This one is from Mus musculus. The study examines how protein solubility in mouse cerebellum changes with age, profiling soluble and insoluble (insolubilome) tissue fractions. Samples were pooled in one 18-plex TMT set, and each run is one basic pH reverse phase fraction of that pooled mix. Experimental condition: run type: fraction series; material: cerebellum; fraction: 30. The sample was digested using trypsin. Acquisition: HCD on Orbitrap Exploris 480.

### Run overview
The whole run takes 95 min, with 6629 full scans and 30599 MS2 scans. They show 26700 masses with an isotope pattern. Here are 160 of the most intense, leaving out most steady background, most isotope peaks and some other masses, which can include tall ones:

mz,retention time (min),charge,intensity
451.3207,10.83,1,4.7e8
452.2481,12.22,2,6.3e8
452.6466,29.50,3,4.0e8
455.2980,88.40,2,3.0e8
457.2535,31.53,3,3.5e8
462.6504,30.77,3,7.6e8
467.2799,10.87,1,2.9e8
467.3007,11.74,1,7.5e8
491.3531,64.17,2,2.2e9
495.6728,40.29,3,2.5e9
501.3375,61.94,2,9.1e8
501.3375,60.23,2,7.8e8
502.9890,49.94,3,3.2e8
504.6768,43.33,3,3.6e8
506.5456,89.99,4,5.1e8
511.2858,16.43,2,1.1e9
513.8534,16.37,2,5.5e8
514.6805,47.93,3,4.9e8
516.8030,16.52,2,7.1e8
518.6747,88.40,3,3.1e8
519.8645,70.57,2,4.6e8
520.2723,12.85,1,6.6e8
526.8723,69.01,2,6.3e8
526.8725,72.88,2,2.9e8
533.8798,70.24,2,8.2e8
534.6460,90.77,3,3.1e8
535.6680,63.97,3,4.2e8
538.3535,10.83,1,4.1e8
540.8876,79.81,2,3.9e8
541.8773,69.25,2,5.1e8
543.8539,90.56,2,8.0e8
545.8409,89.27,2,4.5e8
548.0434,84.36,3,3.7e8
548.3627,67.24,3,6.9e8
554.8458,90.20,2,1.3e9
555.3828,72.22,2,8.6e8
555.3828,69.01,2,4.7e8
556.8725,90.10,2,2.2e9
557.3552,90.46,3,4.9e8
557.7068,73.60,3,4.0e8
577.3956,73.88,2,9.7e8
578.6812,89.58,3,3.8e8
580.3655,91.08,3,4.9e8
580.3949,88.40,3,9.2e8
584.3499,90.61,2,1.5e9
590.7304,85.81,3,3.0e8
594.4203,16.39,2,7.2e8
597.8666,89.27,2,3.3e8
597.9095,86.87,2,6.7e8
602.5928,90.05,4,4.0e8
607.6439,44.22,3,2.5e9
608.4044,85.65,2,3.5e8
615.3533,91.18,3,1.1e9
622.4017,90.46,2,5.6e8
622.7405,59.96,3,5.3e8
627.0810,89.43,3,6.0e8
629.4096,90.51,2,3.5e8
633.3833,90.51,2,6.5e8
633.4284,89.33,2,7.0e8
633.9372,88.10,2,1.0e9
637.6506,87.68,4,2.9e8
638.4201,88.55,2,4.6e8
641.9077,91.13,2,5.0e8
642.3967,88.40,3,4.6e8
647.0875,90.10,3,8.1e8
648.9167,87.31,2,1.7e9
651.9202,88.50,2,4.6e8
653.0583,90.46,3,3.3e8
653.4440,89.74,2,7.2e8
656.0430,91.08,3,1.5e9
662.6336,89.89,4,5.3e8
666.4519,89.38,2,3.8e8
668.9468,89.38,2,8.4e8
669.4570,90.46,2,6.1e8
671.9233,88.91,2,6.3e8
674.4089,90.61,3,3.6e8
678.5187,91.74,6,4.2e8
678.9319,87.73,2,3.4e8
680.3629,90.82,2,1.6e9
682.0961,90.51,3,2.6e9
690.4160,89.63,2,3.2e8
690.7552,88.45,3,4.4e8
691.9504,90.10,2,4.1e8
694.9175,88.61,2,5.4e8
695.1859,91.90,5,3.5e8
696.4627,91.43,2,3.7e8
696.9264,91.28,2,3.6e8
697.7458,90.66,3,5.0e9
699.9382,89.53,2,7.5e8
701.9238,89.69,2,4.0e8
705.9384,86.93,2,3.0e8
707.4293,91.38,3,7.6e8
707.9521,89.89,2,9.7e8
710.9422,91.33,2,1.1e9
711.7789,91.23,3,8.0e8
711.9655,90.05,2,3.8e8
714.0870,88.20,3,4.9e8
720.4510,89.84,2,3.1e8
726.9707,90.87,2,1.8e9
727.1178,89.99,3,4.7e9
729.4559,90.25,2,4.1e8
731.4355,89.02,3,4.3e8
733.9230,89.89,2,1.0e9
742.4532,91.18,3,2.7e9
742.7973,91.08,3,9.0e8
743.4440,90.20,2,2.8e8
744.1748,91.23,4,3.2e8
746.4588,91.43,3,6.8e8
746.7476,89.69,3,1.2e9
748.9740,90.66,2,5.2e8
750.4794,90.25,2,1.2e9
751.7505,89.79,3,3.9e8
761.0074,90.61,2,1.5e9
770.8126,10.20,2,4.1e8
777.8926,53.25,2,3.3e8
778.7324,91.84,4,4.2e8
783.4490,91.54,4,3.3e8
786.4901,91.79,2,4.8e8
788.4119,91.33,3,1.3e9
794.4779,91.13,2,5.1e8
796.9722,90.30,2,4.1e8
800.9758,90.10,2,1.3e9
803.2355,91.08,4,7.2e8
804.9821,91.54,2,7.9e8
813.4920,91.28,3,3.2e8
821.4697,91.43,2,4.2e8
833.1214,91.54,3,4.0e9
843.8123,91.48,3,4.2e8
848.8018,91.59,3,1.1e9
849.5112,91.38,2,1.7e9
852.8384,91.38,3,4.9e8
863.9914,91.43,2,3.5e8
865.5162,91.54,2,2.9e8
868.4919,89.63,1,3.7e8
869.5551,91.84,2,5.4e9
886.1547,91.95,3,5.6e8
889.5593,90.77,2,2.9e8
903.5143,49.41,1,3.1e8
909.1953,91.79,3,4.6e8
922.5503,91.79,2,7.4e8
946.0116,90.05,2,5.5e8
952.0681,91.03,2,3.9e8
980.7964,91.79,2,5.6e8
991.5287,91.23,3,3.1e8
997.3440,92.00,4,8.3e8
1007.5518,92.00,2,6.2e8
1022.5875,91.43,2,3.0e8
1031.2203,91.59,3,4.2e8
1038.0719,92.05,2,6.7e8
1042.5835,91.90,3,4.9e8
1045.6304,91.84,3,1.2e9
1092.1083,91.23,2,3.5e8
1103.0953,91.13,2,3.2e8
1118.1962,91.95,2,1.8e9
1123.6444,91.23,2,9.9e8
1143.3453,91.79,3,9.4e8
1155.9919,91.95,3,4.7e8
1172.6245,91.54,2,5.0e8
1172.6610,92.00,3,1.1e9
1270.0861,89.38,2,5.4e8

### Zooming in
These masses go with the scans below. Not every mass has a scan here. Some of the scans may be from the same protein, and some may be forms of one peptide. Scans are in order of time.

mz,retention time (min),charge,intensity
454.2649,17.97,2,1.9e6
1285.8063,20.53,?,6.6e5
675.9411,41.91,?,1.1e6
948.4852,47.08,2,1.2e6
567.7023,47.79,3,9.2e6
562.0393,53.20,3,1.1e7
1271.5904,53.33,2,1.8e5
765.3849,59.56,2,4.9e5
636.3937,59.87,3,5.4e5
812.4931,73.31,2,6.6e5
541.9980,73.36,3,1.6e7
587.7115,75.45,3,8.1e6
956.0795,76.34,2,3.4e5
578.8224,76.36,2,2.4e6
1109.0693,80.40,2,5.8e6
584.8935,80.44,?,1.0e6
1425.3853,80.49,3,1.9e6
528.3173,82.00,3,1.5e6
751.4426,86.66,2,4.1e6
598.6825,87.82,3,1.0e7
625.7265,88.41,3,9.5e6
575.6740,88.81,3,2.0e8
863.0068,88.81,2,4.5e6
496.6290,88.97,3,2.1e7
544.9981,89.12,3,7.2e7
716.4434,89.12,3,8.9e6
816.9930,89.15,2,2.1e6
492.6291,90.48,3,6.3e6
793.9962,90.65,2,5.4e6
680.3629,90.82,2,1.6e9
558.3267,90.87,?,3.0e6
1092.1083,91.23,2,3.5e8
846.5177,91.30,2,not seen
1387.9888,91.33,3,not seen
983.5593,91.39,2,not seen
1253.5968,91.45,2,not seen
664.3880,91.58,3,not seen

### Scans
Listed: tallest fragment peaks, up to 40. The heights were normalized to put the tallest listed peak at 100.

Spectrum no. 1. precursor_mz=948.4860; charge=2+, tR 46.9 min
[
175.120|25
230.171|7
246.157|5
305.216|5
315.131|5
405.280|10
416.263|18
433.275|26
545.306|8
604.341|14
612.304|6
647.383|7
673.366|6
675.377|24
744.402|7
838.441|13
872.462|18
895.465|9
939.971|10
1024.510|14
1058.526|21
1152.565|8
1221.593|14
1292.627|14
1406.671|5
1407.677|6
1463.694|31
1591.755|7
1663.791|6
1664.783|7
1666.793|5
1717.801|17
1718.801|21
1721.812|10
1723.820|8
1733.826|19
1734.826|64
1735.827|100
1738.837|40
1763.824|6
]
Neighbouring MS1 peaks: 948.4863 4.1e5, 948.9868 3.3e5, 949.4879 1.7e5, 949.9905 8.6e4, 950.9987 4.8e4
Fragment annotation:
- 175.120: y1 +R
- 246.157: y2 +A
- 416.263: y4 +AV
- 545.306: y5 +E
- 673.366: y6 +Q
- 744.402: y7 +A
- 872.462: y8 +Q
- 1058.526: y10 +GE
- 1221.593: y11 +Y
- 1292.627: y12 +A
- 1406.671: y13 +N
- 1463.694: y14 +G
- 433.275: b1 +[TMTpro]-Q
- 604.341: b3 +GN
- 675.377: b4 +A
- 838.441: b5 +Y
- 895.465: b6 +G
- 1024.510: b7 +E
- 1152.565: b8 +Q
- 405.280: a1
- 647.383: a4
- 939.971: precursor-NH3++
- 315.131: int(GEQ)
- 305.216: intact tag
- 1407.677: y13 M+1
Peptide matches: {"[TMTpro]-QGNAYGEQAQEAVAR": "99%"}

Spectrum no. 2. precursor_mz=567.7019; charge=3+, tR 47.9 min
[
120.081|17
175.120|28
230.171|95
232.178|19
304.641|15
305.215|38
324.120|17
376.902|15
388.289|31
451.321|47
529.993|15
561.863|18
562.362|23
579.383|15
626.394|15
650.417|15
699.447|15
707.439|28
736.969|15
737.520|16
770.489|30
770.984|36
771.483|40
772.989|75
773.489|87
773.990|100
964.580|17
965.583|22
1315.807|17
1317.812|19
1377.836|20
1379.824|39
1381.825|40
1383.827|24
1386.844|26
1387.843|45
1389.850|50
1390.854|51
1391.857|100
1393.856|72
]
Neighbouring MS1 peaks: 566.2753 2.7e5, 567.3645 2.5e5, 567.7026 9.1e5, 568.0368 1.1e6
Fragment annotation:
- 451.321: y1 +K[TMTpro]
- 579.383: y2 +Q
- 650.417: y3 +A
- 707.439: y4 +G
- 964.580: y7 +GSL
- 737.520: b1 +[TMTpro]-K[TMTpro]
- 561.863: b6++
- 305.215: intact tag
- 562.362: b6++ M+1
Peptide matches: {"[TMTpro]-K[TMTpro]GSLGAQK[TMTpro]": "90%"}

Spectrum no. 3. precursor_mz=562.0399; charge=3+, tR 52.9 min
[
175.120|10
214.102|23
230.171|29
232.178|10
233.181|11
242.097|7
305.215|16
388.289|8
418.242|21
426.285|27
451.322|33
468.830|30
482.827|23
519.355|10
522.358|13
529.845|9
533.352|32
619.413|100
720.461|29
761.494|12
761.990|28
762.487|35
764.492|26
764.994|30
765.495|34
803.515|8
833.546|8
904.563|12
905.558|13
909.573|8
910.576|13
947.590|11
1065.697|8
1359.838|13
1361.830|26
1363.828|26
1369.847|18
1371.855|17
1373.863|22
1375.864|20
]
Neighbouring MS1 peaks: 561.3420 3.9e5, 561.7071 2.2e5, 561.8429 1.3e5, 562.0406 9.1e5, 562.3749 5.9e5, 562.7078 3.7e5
Fragment annotation:
- 451.322: y1 +K[TMTpro]
- 522.358: y2 +A
- 619.413: y3 +P
- 720.461: y4 +T
- 833.546: y5 +I
- 947.590: y6 +N
- 426.285: b2++ +[TMTpro]-K[TMTpro]N
- 482.827: b3++ +I
- 1065.697: b4 +T
- 533.352: b4++
- 305.215: intact tag
Peptide matches: {"[TMTpro]-K[TMTpro]NITPAK[TMTpro]": "99%"}

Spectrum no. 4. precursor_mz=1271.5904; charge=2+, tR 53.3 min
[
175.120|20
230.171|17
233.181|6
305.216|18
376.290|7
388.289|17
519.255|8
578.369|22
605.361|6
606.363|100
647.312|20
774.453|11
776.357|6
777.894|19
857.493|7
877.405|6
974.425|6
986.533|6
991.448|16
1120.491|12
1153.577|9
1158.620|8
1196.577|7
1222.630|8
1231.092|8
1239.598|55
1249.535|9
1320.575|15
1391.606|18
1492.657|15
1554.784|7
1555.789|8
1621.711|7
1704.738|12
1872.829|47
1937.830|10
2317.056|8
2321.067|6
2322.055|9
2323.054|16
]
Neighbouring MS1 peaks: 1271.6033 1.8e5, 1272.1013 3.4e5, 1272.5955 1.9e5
Fragment annotation:
- 175.120: y1 +R
- 519.255: y4 +SQE
- 647.312: y5 +Q
- 776.357: y6 +E
- 877.405: y7 +T
- 991.448: y8 +N
- 1120.491: y9 +E
- 1249.535: y10 +E
- 1320.575: y11 +A
- 1391.606: y12 +A
- 1492.657: y13 +T
- 1621.711: y14 +E
- 606.363: b2 +[Acetyl]-MK[TMTpro]
- 774.453: b4 +PA
- 974.425: y8-NH3
- 1704.738: y15-CH4SO
- 1872.829: y17-CH4SO
- 857.493: b5-CH4SO
- 986.533: b6-CH4SO
- 1158.620: b8-CH4SO
- 578.369: a2
- 1239.598: precursor-CH4SO++
- 305.216: intact tag
Peptide matches: {"[Acetyl]-MK[TMTpro]PAM[Oxidation]ETAAEENTEQSQER": "99%"}

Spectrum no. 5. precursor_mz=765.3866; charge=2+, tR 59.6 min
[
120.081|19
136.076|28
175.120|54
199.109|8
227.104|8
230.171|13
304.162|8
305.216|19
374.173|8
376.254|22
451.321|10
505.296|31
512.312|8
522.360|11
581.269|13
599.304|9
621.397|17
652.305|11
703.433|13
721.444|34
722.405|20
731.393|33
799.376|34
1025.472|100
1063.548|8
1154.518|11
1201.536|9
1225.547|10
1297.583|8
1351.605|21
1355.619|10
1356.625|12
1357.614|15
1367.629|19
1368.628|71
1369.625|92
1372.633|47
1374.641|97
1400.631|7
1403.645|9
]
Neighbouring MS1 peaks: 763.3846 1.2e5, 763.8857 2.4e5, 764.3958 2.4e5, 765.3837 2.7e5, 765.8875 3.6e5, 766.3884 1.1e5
Fragment annotation:
- 175.120: y1 +R
- 304.162: y2 +E
- 581.269: y5 +GGY
- 652.305: y6 +A
- 799.376: y7 +F
- 1025.472: y9 +PE
- 1154.518: y10 +E
- 376.254: b1 +[TMTpro]-A
- 505.296: b2 +E
- 731.393: b4 +PE
- 1063.548: b8
- 374.173: int(PEF)
- 120.081: imm(F)
- 136.076: imm(Y)
- 305.216: intact tag
Peptide matches: {"[TMTpro]-AEPEFAGGYER": "99%"}

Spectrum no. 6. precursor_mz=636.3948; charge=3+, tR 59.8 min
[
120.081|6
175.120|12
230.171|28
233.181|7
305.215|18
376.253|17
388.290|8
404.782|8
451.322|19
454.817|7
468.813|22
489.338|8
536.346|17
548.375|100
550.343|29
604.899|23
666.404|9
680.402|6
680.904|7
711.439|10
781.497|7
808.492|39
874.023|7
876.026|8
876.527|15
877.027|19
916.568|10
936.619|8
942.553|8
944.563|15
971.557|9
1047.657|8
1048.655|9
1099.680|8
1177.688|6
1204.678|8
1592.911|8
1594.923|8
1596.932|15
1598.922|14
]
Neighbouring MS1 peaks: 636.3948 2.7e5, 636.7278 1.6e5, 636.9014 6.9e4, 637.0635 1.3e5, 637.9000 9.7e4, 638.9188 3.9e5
Fragment annotation:
- 451.322: y1 +K[TMTpro]
- 548.375: y2 +P
- 711.439: y3 +Y
- 808.492: y4 +P
- 971.557: y5 +Y
- 376.253: b1 +[TMTpro]-A
- 404.782: b2++ +K[TMTpro]
- 936.619: b3 +Q
- 468.813: b3++
- 1099.680: b4 +Y
- 550.343: b4++
- 680.402: b6++ +PY
- 305.215: intact tag
- 680.904: b6++ M+1
Peptide matches: {"[TMTpro]-AK[TMTpro]QYPYPK[TMTpro]": "99%"}

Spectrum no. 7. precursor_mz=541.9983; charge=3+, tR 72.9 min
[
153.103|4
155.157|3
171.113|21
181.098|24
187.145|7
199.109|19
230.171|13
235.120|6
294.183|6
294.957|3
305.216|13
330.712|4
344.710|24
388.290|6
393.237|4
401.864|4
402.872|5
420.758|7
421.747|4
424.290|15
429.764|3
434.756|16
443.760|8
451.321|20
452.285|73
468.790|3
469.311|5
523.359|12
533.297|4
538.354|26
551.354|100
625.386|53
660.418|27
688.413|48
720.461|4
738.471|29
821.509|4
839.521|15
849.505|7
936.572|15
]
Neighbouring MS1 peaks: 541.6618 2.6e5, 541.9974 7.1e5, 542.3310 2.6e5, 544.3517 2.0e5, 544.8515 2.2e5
Fragment annotation:
- 451.321: y1 +K[TMTpro]
- 538.354: y2 +S
- 625.386: y3 +S
- 738.471: y4 +L
- 839.521: y5 +T
- 936.572: y6 +P
- 468.790: y6++
- 452.285: b1 +[TMTpro]-F
- 551.354: b2 +V
- 688.413: b3 +H
- 344.710: b3++
- 393.237: b4++ +P
- 443.760: b5++ +T
- 720.461: y4-H2O
- 821.509: y5-H2O
- 434.756: b5-H2O++
- 424.290: a1
- 523.359: a2
- 660.418: a3
- 171.113: int(PT-CO)
- 181.098: int(PT-H2O)
- 199.109: int(PT)
- 235.120: int(HP)
- 305.216: intact tag
Peptide matches: {"[TMTpro]-FVHPTLSSK[TMTpro]": "99%"}

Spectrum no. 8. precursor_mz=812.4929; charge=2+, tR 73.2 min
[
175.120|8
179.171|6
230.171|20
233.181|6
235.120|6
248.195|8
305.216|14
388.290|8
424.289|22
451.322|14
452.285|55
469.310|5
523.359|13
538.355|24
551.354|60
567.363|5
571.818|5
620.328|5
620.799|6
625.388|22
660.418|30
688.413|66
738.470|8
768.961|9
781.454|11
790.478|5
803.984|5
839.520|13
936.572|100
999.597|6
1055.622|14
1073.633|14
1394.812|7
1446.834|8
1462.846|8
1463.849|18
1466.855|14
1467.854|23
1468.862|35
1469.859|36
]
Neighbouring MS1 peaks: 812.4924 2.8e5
Same neutral mass as scan 7, in a different charge state and at about the same time. The peaks in common include scan 7's b2, b3, y1, y2, y3, y4, y5 and y6.
Fragment annotation:
- 451.322: y1 +K[TMTpro]
- 538.355: y2 +S
- 625.388: y3 +S
- 738.470: y4 +L
- 839.520: y5 +T
- 936.572: y6 +P
- 1073.633: y7 +H
- 452.285: b1 +[TMTpro]-F
- 551.354: b2 +V
- 688.413: b3 +H
- 999.597: b6 +PTL
- 1055.622: y7-H2O
- 424.289: a1
- 523.359: a2
- 660.418: a3
- 803.984: precursor-NH3++
- 235.120: int(HP)
- 305.216: intact tag
Peptide matches: {"[TMTpro]-FVHPTLSSK[TMTpro]": "99%"}

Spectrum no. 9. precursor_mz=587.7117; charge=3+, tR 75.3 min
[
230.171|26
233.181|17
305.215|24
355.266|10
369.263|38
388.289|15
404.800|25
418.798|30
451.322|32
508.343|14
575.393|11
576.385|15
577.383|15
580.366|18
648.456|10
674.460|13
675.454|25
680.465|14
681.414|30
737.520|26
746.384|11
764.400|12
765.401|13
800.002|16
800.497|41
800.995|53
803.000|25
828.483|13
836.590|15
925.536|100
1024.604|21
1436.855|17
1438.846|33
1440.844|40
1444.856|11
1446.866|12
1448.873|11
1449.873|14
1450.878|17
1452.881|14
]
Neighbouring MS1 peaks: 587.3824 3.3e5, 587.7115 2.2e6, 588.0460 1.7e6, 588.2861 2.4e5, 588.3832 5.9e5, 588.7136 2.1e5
Fragment annotation:
- 451.322: y1 +K[TMTpro]
- 580.366: y2 +E
- 681.414: y3 +T
- 828.483: y4 +F
- 925.536: y5 +P
- 1024.604: y6 +V
- 737.520: b1 +[TMTpro]-K[TMTpro]
- 369.263: b1++
- 836.590: b2 +V
- 418.798: b2++
- 305.215: intact tag
Peptide matches: {"[TMTpro]-K[TMTpro]VPFTEK[TMTpro]": "99%"}

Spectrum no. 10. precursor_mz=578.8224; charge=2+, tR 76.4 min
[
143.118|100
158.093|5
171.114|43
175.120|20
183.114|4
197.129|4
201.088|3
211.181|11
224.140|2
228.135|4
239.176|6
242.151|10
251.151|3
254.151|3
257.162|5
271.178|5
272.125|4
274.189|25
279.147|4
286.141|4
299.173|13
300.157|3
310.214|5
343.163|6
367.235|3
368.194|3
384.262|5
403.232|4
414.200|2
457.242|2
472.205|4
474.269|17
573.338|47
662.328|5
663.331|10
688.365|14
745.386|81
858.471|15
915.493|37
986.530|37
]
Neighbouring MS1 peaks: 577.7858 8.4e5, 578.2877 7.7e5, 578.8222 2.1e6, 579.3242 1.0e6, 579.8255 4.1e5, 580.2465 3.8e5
Fragment annotation:
- 175.120: y1 +R
- 274.189: y2 +V
- 573.338: y5 +ELG
- 201.088: b2 +[Acetyl]-GT
- 272.125: b3 +A
- 343.163: b4 +A
- 158.093: y1-NH3
- 257.162: y2-NH3
Peptide matches: {"[Acetyl]-GTAALGAELGVR": "98%"}

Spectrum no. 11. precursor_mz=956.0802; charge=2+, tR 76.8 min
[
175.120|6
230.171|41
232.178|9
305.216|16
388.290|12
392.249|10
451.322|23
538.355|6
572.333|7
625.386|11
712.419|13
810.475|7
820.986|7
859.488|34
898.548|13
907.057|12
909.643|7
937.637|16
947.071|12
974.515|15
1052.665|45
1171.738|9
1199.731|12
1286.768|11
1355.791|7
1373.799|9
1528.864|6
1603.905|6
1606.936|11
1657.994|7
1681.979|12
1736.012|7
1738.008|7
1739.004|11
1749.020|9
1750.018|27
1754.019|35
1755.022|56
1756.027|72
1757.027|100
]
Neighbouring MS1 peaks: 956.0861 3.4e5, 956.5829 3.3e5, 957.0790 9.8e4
Fragment annotation:
- 451.322: y1 +K[TMTpro]
- 538.355: y2 +S
- 625.386: y3 +S
- 712.419: y4 +S
- 859.488: y5 +F
- 974.515: y6 +D
- 392.249: b1 +[TMTpro]-S
- 937.637: b3 +LK[TMTpro]
- 1052.665: b4 +D
- 1199.731: b5 +F
- 1286.768: b6 +S
- 1373.799: b7 +S
- 1355.791: b7-H2O
- 909.643: a3
- 1171.738: a5
- 947.071: precursor-H2O++
- 305.216: intact tag
Peptide matches: {"[TMTpro]-SLK[TMTpro]DFSSSK[TMTpro]": "99%"}

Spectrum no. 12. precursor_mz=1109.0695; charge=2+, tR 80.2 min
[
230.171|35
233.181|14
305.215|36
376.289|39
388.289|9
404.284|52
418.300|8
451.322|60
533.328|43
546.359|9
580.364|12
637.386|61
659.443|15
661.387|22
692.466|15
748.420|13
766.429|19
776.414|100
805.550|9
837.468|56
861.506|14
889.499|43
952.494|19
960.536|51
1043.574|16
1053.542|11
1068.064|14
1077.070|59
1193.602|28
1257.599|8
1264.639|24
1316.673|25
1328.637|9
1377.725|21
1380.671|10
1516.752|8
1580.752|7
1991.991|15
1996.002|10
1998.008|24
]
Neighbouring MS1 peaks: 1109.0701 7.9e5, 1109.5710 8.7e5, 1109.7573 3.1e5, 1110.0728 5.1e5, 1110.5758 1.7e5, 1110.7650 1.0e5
Fragment annotation:
- 451.322: y1 +K[TMTpro]
- 580.364: y2 +E
- 637.386: y3 +G
- 766.429: y4 +E
- 837.468: y5 +A
- 952.494: y6 +D
- 1053.542: y7 +T
- 1257.599: y9 +M[Oxidation]G
- 1328.637: y10 +A
- 404.284: b1 +[TMTpro]-V
- 533.328: b2 +E
- 661.387: b3 +Q
- 776.414: b4 +D
- 889.499: b5 +L
- 960.536: b6 +A
- 1380.671: b10
- 1580.752: b12 +AE
- 748.420: y4-H2O
- 1193.602: y9-CH4SO
- 1264.639: y10-CH4SO
- 1377.725: y11-CH4SO
- 1043.574: b7-CH4SO
- 1316.673: b10-CH4SO
- 1516.752: b12-CH4SO
- 376.289: a1
- 861.506: a5
- 1077.070: precursor-CH4SO++
- 305.215: intact tag
Peptide matches: {"[TMTpro]-VEQDLAM[Oxidation]GTDAEGEK[TMTpro]": "99%"}

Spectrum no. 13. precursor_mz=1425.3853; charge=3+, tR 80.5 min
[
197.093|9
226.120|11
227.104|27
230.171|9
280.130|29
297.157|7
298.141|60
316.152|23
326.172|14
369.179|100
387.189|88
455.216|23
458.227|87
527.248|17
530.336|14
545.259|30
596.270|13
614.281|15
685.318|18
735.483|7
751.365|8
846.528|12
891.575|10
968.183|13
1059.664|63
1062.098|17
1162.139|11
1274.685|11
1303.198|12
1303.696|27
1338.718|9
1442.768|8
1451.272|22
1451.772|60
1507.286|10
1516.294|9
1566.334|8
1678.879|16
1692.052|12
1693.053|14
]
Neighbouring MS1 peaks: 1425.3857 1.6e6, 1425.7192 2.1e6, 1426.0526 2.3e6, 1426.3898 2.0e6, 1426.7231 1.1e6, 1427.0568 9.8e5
Fragment annotation:
- 735.483: y3 +QRK[TMTpro]
- 891.575: y5 +GV
- 1059.664: y7 +PA
- 530.336: y7++
- 1692.052: y10 +EAK[TMTpro]
- 846.528: y10++
- 1274.685: y18++
- 1303.198: y19++ +G
- 1338.718: y20++ +A
- 1451.272: y22++ +PQ
- 316.152: b3 +[Acetyl]-ATT
- 387.189: b4 +A
- 458.227: b5 +A
- 545.259: b6 +S
- 1442.768: y22-NH3++
- 1507.286: y23-NH3++
- 197.093: b2-H2O
- 298.141: b3-H2O
- 369.179: b4-H2O
- 527.248: b6-H2O
- 614.281: b7-H2O
- 685.318: b8-H2O
- 226.120: int(PQ)
- 227.104: int(EP)
- 297.157: int(PQA)
- 326.172: int(PEV)
- 455.216: int(EPEV)
- 1303.696: y19++ M+1
- 1451.772: y22++ M+1
- 1693.053: y10 M+1
Peptide matches: {"[Acetyl]-ATTAASSASEPEVEPQAGPEAEGEEDEAK[TMTpro]PAGVQRK[TMTpro]": "90%"}

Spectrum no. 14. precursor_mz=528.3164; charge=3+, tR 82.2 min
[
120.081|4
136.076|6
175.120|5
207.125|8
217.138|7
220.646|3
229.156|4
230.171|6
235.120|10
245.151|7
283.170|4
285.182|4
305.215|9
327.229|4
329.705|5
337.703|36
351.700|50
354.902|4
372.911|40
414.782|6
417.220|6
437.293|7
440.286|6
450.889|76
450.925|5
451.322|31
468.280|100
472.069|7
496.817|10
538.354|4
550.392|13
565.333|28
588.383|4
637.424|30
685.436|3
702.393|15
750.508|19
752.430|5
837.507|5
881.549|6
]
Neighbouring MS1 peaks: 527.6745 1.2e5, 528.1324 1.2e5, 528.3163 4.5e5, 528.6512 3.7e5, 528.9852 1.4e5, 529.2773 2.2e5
Fragment annotation:
- 451.322: y1 +K[TMTpro]
- 550.392: y2 +V
- 637.424: y3 +S
- 750.508: y4 +L
- 881.549: y5 +M
- 468.280: b1 +[TMTpro]-Y
- 565.333: b2 +P
- 702.393: b3 +H
- 351.700: b3++
- 417.220: b4++ +M
- 440.286: a1
- 207.125: int(PH-CO)
- 235.120: int(PH)
- 136.076: imm(Y)
- 305.215: intact tag
Peptide matches: {"[TMTpro]-YPHMLSVK[TMTpro]": "99%"}

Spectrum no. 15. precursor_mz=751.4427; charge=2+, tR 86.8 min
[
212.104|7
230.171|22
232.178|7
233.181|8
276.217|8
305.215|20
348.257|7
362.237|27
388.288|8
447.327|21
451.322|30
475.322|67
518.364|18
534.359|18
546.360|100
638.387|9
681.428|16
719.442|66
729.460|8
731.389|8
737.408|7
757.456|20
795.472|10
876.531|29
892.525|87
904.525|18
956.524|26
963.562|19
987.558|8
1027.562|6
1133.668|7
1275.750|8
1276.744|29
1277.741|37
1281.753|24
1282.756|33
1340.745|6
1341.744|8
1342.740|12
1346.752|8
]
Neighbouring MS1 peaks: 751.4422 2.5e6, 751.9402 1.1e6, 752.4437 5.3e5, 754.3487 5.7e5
Fragment annotation:
- 451.322: y1 +K[TMTpro]
- 956.524: y5
- 1027.562: y6 +A
- 362.237: b1 +[TMTpro]-G
- 475.322: b2 +L
- 546.360: b3 +A
- 757.456: b5 +PN
- 904.525: b6 +F
- 534.359: y2-CH4SO
- 681.428: y3-CH4SO
- 795.472: y4-CH4SO
- 892.525: y5-CH4SO
- 963.562: y6-CH4SO
- 987.558: b7-CH4SO
- 447.327: a2
- 518.364: a3
- 729.460: a5
- 876.531: a6
- 719.442: precursor-CH4SO++
- 305.215: intact tag
Peptide matches: {"[TMTpro]-GLAPNFM[Oxidation]K[TMTpro]": "50%", "[TMTpro]-GIAPNFM[Oxidation]K[TMTpro]": "50%"}
Leucine and isoleucine cannot be told apart here.

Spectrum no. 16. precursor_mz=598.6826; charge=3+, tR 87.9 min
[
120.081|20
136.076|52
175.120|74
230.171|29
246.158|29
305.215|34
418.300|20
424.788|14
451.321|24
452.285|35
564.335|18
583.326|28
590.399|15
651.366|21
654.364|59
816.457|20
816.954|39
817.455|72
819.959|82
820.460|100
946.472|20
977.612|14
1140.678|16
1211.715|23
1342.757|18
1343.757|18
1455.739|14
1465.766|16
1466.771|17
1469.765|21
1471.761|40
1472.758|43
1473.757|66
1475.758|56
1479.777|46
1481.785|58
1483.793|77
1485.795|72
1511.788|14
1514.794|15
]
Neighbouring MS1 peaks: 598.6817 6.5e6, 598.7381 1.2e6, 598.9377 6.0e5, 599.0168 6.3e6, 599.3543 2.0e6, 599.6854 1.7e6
Fragment annotation:
- 175.120: y1 +R
- 424.788: y4++ +QIK[TMTpro]
- 977.612: y5 +E
- 1140.678: y6 +Y
- 1211.715: y7 +A
- 1342.757: y8 +M
- 452.285: b1 +[TMTpro]-F
- 583.326: b2 +M
- 654.364: b3 +A
- 946.472: b5 +YE
- 590.399: y2-NH3
- 120.081: imm(F)
- 136.076: imm(Y)
- 305.215: intact tag
- 1343.757: y8 M+1
Peptide matches: {"[TMTpro]-FMAYEQIK[TMTpro]R": "99%"}

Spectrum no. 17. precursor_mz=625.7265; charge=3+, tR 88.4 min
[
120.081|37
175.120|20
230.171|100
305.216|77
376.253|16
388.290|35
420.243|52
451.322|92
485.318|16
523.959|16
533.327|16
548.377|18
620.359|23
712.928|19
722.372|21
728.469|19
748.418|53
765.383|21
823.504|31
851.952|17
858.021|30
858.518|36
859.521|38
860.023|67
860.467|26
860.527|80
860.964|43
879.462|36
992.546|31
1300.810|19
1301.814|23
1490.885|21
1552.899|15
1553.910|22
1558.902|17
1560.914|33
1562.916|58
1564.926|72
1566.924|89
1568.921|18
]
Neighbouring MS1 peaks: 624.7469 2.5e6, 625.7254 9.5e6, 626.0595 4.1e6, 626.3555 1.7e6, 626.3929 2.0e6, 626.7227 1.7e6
Fragment annotation:
- 451.322: y1 +K[TMTpro]
- 728.469: y7++
- 420.243: b1 +[TMTpro]-D
- 533.327: b2 +L
- 620.359: b3 +S
- 748.418: b4 +Q
- 879.462: b5 +M
- 992.546: b6 +L
- 712.928: b7++ +K[TMTpro]
- 305.216: intact tag
Peptide matches: {"[TMTpro]-DLSQMLK[TMTpro]K[TMTpro]": "99%"}

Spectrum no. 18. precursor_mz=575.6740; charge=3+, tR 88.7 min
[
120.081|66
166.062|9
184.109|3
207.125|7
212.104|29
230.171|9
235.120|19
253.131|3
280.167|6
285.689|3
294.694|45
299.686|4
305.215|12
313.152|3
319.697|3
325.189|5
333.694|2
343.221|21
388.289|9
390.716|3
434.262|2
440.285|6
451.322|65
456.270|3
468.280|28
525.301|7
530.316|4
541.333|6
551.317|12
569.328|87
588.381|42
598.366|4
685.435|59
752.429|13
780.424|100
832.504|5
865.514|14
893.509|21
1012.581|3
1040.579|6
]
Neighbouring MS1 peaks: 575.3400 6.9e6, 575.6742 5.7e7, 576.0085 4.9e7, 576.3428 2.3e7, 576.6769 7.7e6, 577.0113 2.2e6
Fragment annotation:
- 451.322: y1 +K[TMTpro]
- 588.381: y2 +H
- 294.694: y2++
- 685.435: y3 +P
- 343.221: y3++
- 832.504: y4 +F
- 530.316: y6++ +NI
- 468.280: b1 +[TMTpro]-Y
- 569.328: b2 +T
- 780.424: b4 +PN
- 893.509: b5 +I
- 1040.579: b6 +F
- 551.317: b2-H2O
- 440.285: a1
- 541.333: a2
- 752.429: a4
- 865.514: a5
- 1012.581: a6
- 184.109: int(PN-CO)
- 207.125: int(PH-CO)
- 212.104: int(PN)
- 235.120: int(PH)
- 313.152: int(TPN)
- 325.189: int(PNI)
- 120.081: imm(F)
- 305.215: intact tag
Peptide matches: {"[TMTpro]-YTPNIFPHK[TMTpro]": "99%"}

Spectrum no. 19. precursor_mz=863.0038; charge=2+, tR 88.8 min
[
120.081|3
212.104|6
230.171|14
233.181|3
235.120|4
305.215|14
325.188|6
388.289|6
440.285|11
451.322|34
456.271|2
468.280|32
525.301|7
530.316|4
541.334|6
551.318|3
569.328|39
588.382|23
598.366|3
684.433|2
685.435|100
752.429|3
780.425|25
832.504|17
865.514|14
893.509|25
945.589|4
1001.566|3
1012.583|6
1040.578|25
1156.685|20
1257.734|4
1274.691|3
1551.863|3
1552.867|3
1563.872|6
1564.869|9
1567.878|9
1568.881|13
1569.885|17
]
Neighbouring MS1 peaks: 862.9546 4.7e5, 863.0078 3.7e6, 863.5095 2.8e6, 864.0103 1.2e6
The same neutral mass as scan 18, at another charge and at about the same time. The peaks in common include scan 18's b4, b5, b6, y1, y2, y3, y4 and y6++.
Fragment annotation:
- 451.322: y1 +K[TMTpro]
- 588.382: y2 +H
- 685.435: y3 +P
- 832.504: y4 +F
- 945.589: y5 +I
- 530.316: y6++ +N
- 1156.685: y7 +P
- 1257.734: y8 +T
- 468.280: b1 +[TMTpro]-Y
- 569.328: b2 +T
- 780.425: b4 +PN
- 893.509: b5 +I
- 1040.578: b6 +F
- 1274.691: b8 +PH
- 551.318: b2-H2O
- 440.285: a1
- 541.334: a2
- 752.429: a4
- 865.514: a5
- 1012.583: a6
- 212.104: int(PN)
- 235.120: int(PH)
- 325.188: int(PNI)
- 120.081: imm(F)
- 305.215: intact tag
Peptide matches: {"[TMTpro]-YTPNIFPHK[TMTpro]": "99%"}

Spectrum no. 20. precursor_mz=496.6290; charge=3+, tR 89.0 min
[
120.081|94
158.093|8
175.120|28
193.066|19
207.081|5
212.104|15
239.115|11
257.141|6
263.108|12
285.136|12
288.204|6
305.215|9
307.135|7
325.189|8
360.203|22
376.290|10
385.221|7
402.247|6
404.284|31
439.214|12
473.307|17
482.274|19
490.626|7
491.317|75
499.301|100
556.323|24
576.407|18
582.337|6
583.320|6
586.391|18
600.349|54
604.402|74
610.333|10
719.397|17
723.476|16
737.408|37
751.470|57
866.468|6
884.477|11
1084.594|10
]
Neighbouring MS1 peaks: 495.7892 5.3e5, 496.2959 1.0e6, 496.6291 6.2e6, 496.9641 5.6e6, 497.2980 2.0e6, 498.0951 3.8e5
Fragment annotation:
- 175.120: y1 +R
- 288.204: y2 +L
- 402.247: y3 +N
- 499.301: y4 +P
- 600.349: y5 +T
- 737.408: y6 +H
- 884.477: y7 +F
- 1084.594: y9 +SL
- 404.284: b1 +[TMTpro]-V
- 491.317: b2 +S
- 604.402: b3 +L
- 751.470: b4 +F
- 158.093: y1-NH3
- 385.221: y3-NH3
- 482.274: y4-NH3
- 582.337: y5-H2O
- 583.320: y5-NH3
- 719.397: y6-H2O
- 360.203: y6-H2O++
- 866.468: y7-H2O
- 473.307: b2-H2O
- 586.391: b3-H2O
- 376.290: a1
- 576.407: a3
- 723.476: a4
- 490.626: precursor-H2O+++
- 212.104: int(PN)
- 239.115: int(HT)
- 257.141: int(FH-CO)
- 285.136: int(FH)
- 325.189: int(PNL)
- 120.081: imm(F)
- 305.215: intact tag
Peptide matches: {"[TMTpro]-VSLFHTPNLR": "99%"}

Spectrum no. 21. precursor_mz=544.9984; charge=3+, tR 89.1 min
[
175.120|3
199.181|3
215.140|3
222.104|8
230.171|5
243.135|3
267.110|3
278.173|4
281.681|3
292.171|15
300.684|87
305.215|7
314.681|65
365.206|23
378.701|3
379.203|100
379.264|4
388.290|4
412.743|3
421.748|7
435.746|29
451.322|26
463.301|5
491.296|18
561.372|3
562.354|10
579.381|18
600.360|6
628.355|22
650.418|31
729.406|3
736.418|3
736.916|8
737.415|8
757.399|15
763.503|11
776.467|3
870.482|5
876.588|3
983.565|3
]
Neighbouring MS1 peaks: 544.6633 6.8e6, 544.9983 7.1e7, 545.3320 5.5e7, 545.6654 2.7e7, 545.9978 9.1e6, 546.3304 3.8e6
Fragment annotation:
- 451.322: y1 +K[TMTpro]
- 579.381: y2 +Q
- 650.418: y3 +A
- 763.503: y4 +L
- 876.588: y5 +L
- 491.296: b1 +[TMTpro]-W
- 628.355: b2 +H
- 314.681: b2++
- 757.399: b3 +E
- 379.203: b3++
- 870.482: b4 +L
- 435.746: b4++
- 983.565: b5 +L
- 561.372: y2-H2O
- 562.354: y2-NH3
- 281.681: y2-NH3++
- 463.301: a1
- 600.360: a2
- 729.406: a3
- 215.140: int(EL-CO)
- 243.135: int(EL)
- 267.110: int(HE)
- 305.215: intact tag
Peptide matches: {"[TMTpro]-WHELLAQK[TMTpro]": "99%"}

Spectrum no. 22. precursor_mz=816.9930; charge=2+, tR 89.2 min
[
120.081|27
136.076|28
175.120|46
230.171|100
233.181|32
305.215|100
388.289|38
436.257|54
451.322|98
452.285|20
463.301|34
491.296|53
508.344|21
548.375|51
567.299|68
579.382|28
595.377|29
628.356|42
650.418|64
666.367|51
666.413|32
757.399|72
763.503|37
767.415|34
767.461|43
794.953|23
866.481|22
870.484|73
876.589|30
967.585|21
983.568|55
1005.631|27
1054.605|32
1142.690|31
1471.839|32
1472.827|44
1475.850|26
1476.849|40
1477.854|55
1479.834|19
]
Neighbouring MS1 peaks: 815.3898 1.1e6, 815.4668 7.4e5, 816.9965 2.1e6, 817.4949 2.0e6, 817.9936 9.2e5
Same neutral mass as scan 21, at another charge and at about the same time. Shared peaks include scan 21's b3, b4, b5, y1, y2, y3, y4 and y5.
Fragment annotation:
- 451.322: y1 +K[TMTpro]
- 579.382: y2 +Q
- 650.418: y3 +A
- 763.503: y4 +L
- 876.589: y5 +L
- 1005.631: y6 +E
- 1142.690: y7 +H
- 491.296: b1 +[TMTpro]-W
- 628.356: b2 +H
- 757.399: b3 +E
- 870.484: b4 +L
- 983.568: b5 +L
- 1054.605: b6 +A
- 463.301: a1
- 305.215: intact tag
Peptide matches: {"[TMTpro]-WHELLAQK[TMTpro]": "99%"}

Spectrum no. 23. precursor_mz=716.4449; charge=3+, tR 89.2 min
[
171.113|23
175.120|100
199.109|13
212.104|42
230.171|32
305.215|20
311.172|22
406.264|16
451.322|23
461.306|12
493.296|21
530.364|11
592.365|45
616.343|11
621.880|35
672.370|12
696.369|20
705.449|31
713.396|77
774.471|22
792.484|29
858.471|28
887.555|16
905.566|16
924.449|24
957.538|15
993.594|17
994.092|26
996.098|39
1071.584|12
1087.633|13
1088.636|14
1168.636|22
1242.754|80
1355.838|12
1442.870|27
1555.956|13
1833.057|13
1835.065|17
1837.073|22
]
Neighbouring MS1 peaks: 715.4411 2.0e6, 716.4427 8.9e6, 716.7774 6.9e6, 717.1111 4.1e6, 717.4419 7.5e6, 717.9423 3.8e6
Fragment annotation:
- 175.120: y1 +R
- 616.343: y6
- 713.396: y7 +P
- 1242.754: y9 +PK[TMTpro]
- 621.880: y9++
- 1355.838: y10 +L
- 1442.870: y11 +S
- 1555.956: y12 +I
- 406.264: b1 +[TMTpro]-T
- 493.296: b2 +S
- 592.365: b3 +V
- 705.449: b4 +I
- 792.484: b5 +S
- 905.566: b6 +L
- 696.369: y7-NH3
- 774.471: b5-H2O
- 887.555: b6-H2O
- 171.113: int(PT-CO)
- 199.109: int(PT)
- 530.364: int(PK[TMTpro])
- 305.215: intact tag
Peptide matches: {"[TMTpro]-TSVISLPK[TMTpro]PPTTAAR": "99%"}

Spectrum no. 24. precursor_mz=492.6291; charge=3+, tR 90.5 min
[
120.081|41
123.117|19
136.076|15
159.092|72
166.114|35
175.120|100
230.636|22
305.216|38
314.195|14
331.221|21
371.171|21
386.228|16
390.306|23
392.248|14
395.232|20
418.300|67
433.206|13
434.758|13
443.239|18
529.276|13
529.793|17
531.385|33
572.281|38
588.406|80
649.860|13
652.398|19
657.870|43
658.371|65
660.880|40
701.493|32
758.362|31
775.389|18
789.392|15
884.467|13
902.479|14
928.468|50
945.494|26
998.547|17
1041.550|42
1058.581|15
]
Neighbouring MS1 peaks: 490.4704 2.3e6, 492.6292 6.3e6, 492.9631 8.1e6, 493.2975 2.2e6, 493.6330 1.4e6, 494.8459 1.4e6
Fragment annotation:
- 175.120: y1 +R
- 331.221: y2 +R
- 166.114: y2++
- 230.636: y3++ +E
- 775.389: y5 +WE
- 945.494: y7 +GL
- 1058.581: y8 +L
- 529.793: y8++
- 418.300: b1 +[TMTpro]-L
- 531.385: b2 +L
- 588.406: b3 +G
- 701.493: b4 +L
- 314.195: y2-NH3
- 443.239: y3-NH3
- 572.281: y4-NH3
- 758.362: y5-NH3
- 928.468: y7-NH3
- 1041.550: y8-NH3
- 390.306: a1
- 159.092: imm(W)
- 305.216: intact tag
Peptide matches: {"[TMTpro]-LLGLWEERR": "99%"}

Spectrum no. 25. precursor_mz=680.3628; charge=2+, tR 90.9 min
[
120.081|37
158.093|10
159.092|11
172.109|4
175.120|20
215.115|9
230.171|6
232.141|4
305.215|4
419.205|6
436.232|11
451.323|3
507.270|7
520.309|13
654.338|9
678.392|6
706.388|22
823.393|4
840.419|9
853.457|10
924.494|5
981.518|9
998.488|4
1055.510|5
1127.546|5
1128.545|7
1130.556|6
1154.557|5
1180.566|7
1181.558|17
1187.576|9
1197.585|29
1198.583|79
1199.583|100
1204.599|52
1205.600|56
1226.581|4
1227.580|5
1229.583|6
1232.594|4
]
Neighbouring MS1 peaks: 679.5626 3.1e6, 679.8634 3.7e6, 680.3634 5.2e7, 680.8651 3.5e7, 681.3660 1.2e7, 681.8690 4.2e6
Fragment annotation:
- 175.120: y1 +R
- 232.141: y2 +G
- 436.232: y4 +GF
- 507.270: y5 +A
- 654.338: y6 +F
- 840.419: y7 +W
- 998.488: y9 +GT
- 520.309: b3 +[TMTpro]-GGT
- 706.388: b4 +W
- 853.457: b5 +F
- 924.494: b6 +A
- 981.518: b7 +G
- 158.093: y1-NH3
- 215.115: y2-NH3
- 419.205: y4-NH3
- 823.393: y7-NH3
- 678.392: a4
- 120.081: imm(F)
- 159.092: imm(W)
- 305.215: intact tag
Peptide matches: {"[TMTpro]-GGTWFAGFGR": "99%"}

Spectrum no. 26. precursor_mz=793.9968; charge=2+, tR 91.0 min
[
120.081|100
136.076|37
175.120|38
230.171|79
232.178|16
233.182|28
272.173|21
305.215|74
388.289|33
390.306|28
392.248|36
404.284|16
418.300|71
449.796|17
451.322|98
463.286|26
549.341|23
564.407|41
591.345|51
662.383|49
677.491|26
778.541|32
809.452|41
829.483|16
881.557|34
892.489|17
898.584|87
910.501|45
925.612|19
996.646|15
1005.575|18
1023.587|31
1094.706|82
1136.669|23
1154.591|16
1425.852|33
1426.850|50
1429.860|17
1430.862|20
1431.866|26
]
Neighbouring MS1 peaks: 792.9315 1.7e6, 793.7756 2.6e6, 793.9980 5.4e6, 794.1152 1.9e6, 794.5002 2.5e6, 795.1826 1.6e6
Fragment annotation:
- 451.322: y1 +K[TMTpro]
- 564.407: y2 +L
- 677.491: y3 +L
- 778.541: y4 +T
- 925.612: y5 +F
- 996.646: y6 +A
- 392.248: b1 +[TMTpro]-S
- 463.286: b2 +A
- 591.345: b3 +Q
- 662.383: b4 +A
- 809.452: b5 +F
- 910.501: b6 +T
- 1023.587: b7 +L
- 1136.669: b8 +L
- 892.489: b6-H2O
- 1005.575: b7-H2O
- 120.081: imm(F)
- 305.215: intact tag
Peptide matches: {"[TMTpro]-SAQAFTLLK[TMTpro]": "99%"}

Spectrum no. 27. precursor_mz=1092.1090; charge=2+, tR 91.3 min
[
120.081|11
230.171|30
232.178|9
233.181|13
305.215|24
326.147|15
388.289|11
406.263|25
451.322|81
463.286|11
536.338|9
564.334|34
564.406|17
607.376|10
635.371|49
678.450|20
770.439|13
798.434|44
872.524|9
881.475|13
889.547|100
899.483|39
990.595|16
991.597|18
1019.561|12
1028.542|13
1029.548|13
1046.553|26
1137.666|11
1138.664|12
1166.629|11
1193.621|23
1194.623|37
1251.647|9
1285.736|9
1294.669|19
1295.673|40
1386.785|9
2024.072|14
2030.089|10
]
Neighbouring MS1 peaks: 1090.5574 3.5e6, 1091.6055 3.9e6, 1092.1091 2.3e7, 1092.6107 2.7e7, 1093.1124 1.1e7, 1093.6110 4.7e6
Fragment annotation:
- 451.322: y1 +K[TMTpro]
- 564.406: y2 +I
- 678.450: y3 +N
- 889.547: y5 +PN
- 990.595: y6 +T
- 1137.666: y7 +F
- 406.263: b1 +[TMTpro]-T
- 463.286: b2 +G
- 564.334: b3 +T
- 635.371: b4 +A
- 798.434: b5 +Y
- 899.483: b6 +T
- 1046.553: b7 +F
- 1193.621: b8 +F
- 1294.669: b9 +T
- 872.524: y5-NH3
- 881.475: b6-H2O
- 1028.542: b7-H2O
- 536.338: a3
- 607.376: a4
- 770.439: a5
- 326.147: int(PNN)
- 120.081: imm(F)
- 305.215: intact tag
- 991.597: y6 M+1
- 1029.548: b7-H2O M+1
- 1138.664: y7 M+1
Peptide matches: {"[TMTpro]-TGTAYTFFTPNNIK[TMTpro]": "99%"}

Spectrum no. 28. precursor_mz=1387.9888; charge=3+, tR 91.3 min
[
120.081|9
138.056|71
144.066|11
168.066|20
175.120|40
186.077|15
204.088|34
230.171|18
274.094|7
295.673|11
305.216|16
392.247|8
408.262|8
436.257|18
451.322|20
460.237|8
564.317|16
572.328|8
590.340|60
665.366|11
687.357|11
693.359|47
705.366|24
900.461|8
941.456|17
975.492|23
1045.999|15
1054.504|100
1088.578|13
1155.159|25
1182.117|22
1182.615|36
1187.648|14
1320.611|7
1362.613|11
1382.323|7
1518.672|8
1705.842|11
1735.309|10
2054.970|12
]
Fragment annotation:
- 175.120: y1 +R
- 590.340: y5
- 295.673: y5++
- 705.366: y6 +D
- 941.456: y18++
- 1054.504: y20++ +PE
- 1735.309: y32++
- 436.257: b1 +[TMTpro]-M
- 564.317: b2 +Q
- 693.359: b3 +E
- 975.492: b6 +PGQ
- 1088.578: b7 +I
- 1187.648: b8 +V
- 2054.970: b15
- 572.328: y5-H2O
- 687.357: y6-H2O
- 1320.611: y12-NH3
- 1045.999: y20-NH3++
- 408.262: a1
- 665.366: a3
- 1382.323: precursor-NH3+++
- 305.216: intact tag
Peptide matches: {"[TMTpro]-MQEPGQIVETYTEEDPEGAMSVVSVETTDDGTTRR": "90%"}

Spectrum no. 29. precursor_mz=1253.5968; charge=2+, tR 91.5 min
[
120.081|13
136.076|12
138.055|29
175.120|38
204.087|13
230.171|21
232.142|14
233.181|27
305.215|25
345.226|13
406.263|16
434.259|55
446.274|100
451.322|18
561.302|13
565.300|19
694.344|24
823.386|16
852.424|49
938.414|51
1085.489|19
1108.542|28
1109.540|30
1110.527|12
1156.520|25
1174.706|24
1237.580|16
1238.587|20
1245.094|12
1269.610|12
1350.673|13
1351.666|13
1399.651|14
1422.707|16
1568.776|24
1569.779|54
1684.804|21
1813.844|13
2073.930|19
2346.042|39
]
Fragment annotation:
- 175.120: y1 +R
- 232.142: y2 +G
- 345.226: y3 +I
- 446.274: y4 +T
- 561.302: y5 +D
- 1351.666: y12
- 434.259: b1 +[TMTpro]-E
- 565.300: b2 +M
- 694.344: b3 +E
- 823.386: b4 +E
- 406.263: a1
- 1245.094: precursor-NH3++
- 120.081: imm(F)
- 136.076: imm(Y)
- 305.215: intact tag
Peptide matches: {"[TMTpro]-EMEENFALEAANYEDTIGR": "98%"}

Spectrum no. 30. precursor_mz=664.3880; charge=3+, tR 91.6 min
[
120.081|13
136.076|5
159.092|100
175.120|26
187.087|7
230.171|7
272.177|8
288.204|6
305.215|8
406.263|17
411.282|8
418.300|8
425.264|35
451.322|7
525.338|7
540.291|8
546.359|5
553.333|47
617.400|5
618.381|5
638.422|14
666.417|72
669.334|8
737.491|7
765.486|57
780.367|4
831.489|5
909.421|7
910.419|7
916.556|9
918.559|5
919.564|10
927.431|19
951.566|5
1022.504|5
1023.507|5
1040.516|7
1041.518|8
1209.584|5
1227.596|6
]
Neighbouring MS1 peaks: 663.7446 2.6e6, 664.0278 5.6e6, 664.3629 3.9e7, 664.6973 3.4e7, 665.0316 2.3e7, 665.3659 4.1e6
Fragment annotation:
- 175.120: y1 +R
- 288.204: y2 +L
- 618.381: b3 +[TMTpro]-EAL
- 916.556: b6 +VQA
- 406.263: a1
- 120.081: imm(F)
- 136.076: imm(Y)
- 305.215: intact tag
Peptide matches: {"[TMTpro]-EALVQAHVYQLFLR": "65%", "[TMTpro]-LPLRNGRVAHQDGPR via the M+1 peak": "15%", "other": "20%"}
Another sequence also explains some of the peaks.

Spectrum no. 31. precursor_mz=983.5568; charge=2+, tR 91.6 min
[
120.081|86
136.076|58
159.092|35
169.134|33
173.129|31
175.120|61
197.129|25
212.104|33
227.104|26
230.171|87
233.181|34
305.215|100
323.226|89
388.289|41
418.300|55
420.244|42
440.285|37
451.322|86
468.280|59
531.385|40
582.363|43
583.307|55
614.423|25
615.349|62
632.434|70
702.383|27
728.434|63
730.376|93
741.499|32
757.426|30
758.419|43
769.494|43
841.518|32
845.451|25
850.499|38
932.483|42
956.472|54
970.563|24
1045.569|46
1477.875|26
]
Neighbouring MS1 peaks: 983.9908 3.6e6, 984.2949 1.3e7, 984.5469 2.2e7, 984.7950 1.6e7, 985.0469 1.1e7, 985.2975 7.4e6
Fragment annotation:
- 451.322: y1 +K[TMTpro]
- 582.363: y2 +M
- 468.280: b1 +[TMTpro]-Y
- 615.349: b2 +F
- 728.434: b3 +L
- 841.518: b4 +L
- 970.563: b5 +E
- 440.285: a1
- 120.081: imm(F)
- 136.076: imm(Y)
- 305.215: intact tag
Peptide matches: {"[TMTpro]-YFLLENNSVMK[TMTpro]": "99%"}

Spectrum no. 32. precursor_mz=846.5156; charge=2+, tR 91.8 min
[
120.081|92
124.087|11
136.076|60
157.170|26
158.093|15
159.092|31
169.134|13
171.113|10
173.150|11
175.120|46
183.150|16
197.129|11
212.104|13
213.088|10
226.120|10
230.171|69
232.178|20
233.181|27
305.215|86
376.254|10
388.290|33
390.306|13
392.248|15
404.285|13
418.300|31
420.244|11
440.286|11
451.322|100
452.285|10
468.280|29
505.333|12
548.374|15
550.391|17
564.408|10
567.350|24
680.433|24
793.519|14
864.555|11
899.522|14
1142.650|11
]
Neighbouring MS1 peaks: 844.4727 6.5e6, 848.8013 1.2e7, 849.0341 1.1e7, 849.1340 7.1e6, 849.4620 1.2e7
Fragment annotation:
- 451.322: y1 +K[TMTpro]
- 550.391: y2 +V
- 899.522: y5 +AYD
- 468.280: b1 +[TMTpro]-Y
- 567.350: b2 +V
- 680.433: b3 +L
- 793.519: b4 +L
- 864.555: b5 +A
- 1142.650: b7 +YD
- 440.286: a1
- 136.076: imm(Y)
- 305.215: intact tag
Peptide matches: {"[TMTpro]-YVLLAYDVK[TMTpro]": "99%"}

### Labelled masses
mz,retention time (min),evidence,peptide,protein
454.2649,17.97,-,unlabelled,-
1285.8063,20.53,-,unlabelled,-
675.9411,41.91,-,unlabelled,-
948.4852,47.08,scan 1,[TMTpro]-QGNAYGEQAQEAVAR,Sptbn4
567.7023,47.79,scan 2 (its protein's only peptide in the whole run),[TMTpro]-K[TMTpro]GSLGAQK[TMTpro],Arfgap3 (rests on one peptide)
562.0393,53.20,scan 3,[TMTpro]-K[TMTpro]NITPAK[TMTpro],Ncl
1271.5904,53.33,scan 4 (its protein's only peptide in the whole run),[Acetyl]-MK[TMTpro]PAM[Oxidation]ETAAEENTEQSQER,Gpm6b (rests on one peptide)
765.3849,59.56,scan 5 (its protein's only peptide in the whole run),[TMTpro]-AEPEFAGGYER,Ggnbp2 (or a close relative) (rests on one peptide)
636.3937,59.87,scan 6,[TMTpro]-AK[TMTpro]QYPYPK[TMTpro],Dpp10
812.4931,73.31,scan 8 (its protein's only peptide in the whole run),[TMTpro]-FVHPTLSSK[TMTpro],Reep1 (rests on one peptide)
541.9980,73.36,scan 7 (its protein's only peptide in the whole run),[TMTpro]-FVHPTLSSK[TMTpro],Reep1 (rests on one peptide)
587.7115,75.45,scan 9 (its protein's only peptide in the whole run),[TMTpro]-K[TMTpro]VPFTEK[TMTpro],Xrcc6 (rests on one peptide)
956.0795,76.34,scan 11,[TMTpro]-SLK[TMTpro]DFSSSK[TMTpro],Stxbp1
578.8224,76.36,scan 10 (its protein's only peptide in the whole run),[Acetyl]-GTAALGAELGVR,Plpp5 (rests on one peptide)
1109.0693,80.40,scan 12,[TMTpro]-VEQDLAM[Oxidation]GTDAEGEK[TMTpro],Stxbp1
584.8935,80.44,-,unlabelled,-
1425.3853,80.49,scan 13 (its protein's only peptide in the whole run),[Acetyl]-ATTAASSASEPEVEPQAGPEAEGEEDEAK[TMTpro]PAGVQRK[TMTpro],Sart3 (rests on one peptide)
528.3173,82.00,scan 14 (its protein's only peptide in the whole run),[TMTpro]-YPHMLSVK[TMTpro],Lsm2 (rests on one peptide)
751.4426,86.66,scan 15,[TMTpro]-GLAPNFM[Oxidation]K[TMTpro] (I or L uncertain),Slc25a23 (or a close relative)
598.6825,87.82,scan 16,[TMTpro]-FMAYEQIK[TMTpro]R,Slc25a23
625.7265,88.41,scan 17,[TMTpro]-DLSQMLK[TMTpro]K[TMTpro],Stxbp1
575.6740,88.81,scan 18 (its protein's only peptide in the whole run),[TMTpro]-YTPNIFPHK[TMTpro],Ppa2 (rests on one peptide)
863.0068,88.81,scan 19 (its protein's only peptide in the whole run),[TMTpro]-YTPNIFPHK[TMTpro],Ppa2 (rests on one peptide)
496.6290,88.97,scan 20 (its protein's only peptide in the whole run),[TMTpro]-VSLFHTPNLR,Pgs1 (rests on one peptide)
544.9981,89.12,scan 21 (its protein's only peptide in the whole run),[TMTpro]-WHELLAQK[TMTpro],Asah1 (rests on one peptide)
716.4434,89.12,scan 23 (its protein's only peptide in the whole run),[TMTpro]-TSVISLPK[TMTpro]PPTTAAR,Morc2a (rests on one peptide)
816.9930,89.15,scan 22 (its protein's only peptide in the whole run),[TMTpro]-WHELLAQK[TMTpro],Asah1 (rests on one peptide)
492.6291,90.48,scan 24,[TMTpro]-LLGLWEERR,Sptbn4
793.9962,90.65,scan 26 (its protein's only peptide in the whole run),[TMTpro]-SAQAFTLLK[TMTpro],Nxf1 (rests on one peptide)
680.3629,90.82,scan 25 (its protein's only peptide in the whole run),[TMTpro]-GGTWFAGFGR,Ndufv1 (rests on one peptide)
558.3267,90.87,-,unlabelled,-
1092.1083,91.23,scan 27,[TMTpro]-TGTAYTFFTPNNIK[TMTpro],Ddx5
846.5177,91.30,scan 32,[TMTpro]-YVLLAYDVK[TMTpro],Dpp10
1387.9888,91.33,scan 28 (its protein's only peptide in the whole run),[TMTpro]-MQEPGQIVETYTEEDPEGAMSVVSVETTDDGTTRR,Ctnnd1 (rests on one peptide)
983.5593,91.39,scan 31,[TMTpro]-YFLLENNSVMK[TMTpro],Dpp10
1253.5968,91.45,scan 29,[TMTpro]-EMEENFALEAANYEDTIGR,Vim (or a close relative)
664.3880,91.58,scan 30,[TMTpro]-EALVQAHVYQLFLR (uncertain),"Sptbn4, if the peptide is right"

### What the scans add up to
- Scans 1 and 24: 2 peptides of Spectrin beta chain (Sptbn4, Q8VIE5). These scans cover residues 1180-1188 and 1264-1278 of its 2561 residues. Scan 30 may belong here too.
- Scans 6, 31 and 32: 3 peptides of Inactive dipeptidyl peptidase 10 (Dpp10, Q6NXK7). These scans cover residues 139-147, 278-285 and 513-523 of its 797 residues.
- Scans 11, 12 and 17: 3 peptides of Syntaxin-binding protein 1 (Stxbp1, O08599). These scans cover residues 306-314, 326-333 and 368-382 of its 594 residues.
- Scans 15 and 16: 2 peptides of Mitochondrial adenyl nucleotide antiporter SLC25A23 (Slc25a23, Q6GQS1). These scans cover residues 259-267 and 436-443 of its 467 residues. 1 of the peptides could also come from a close relative.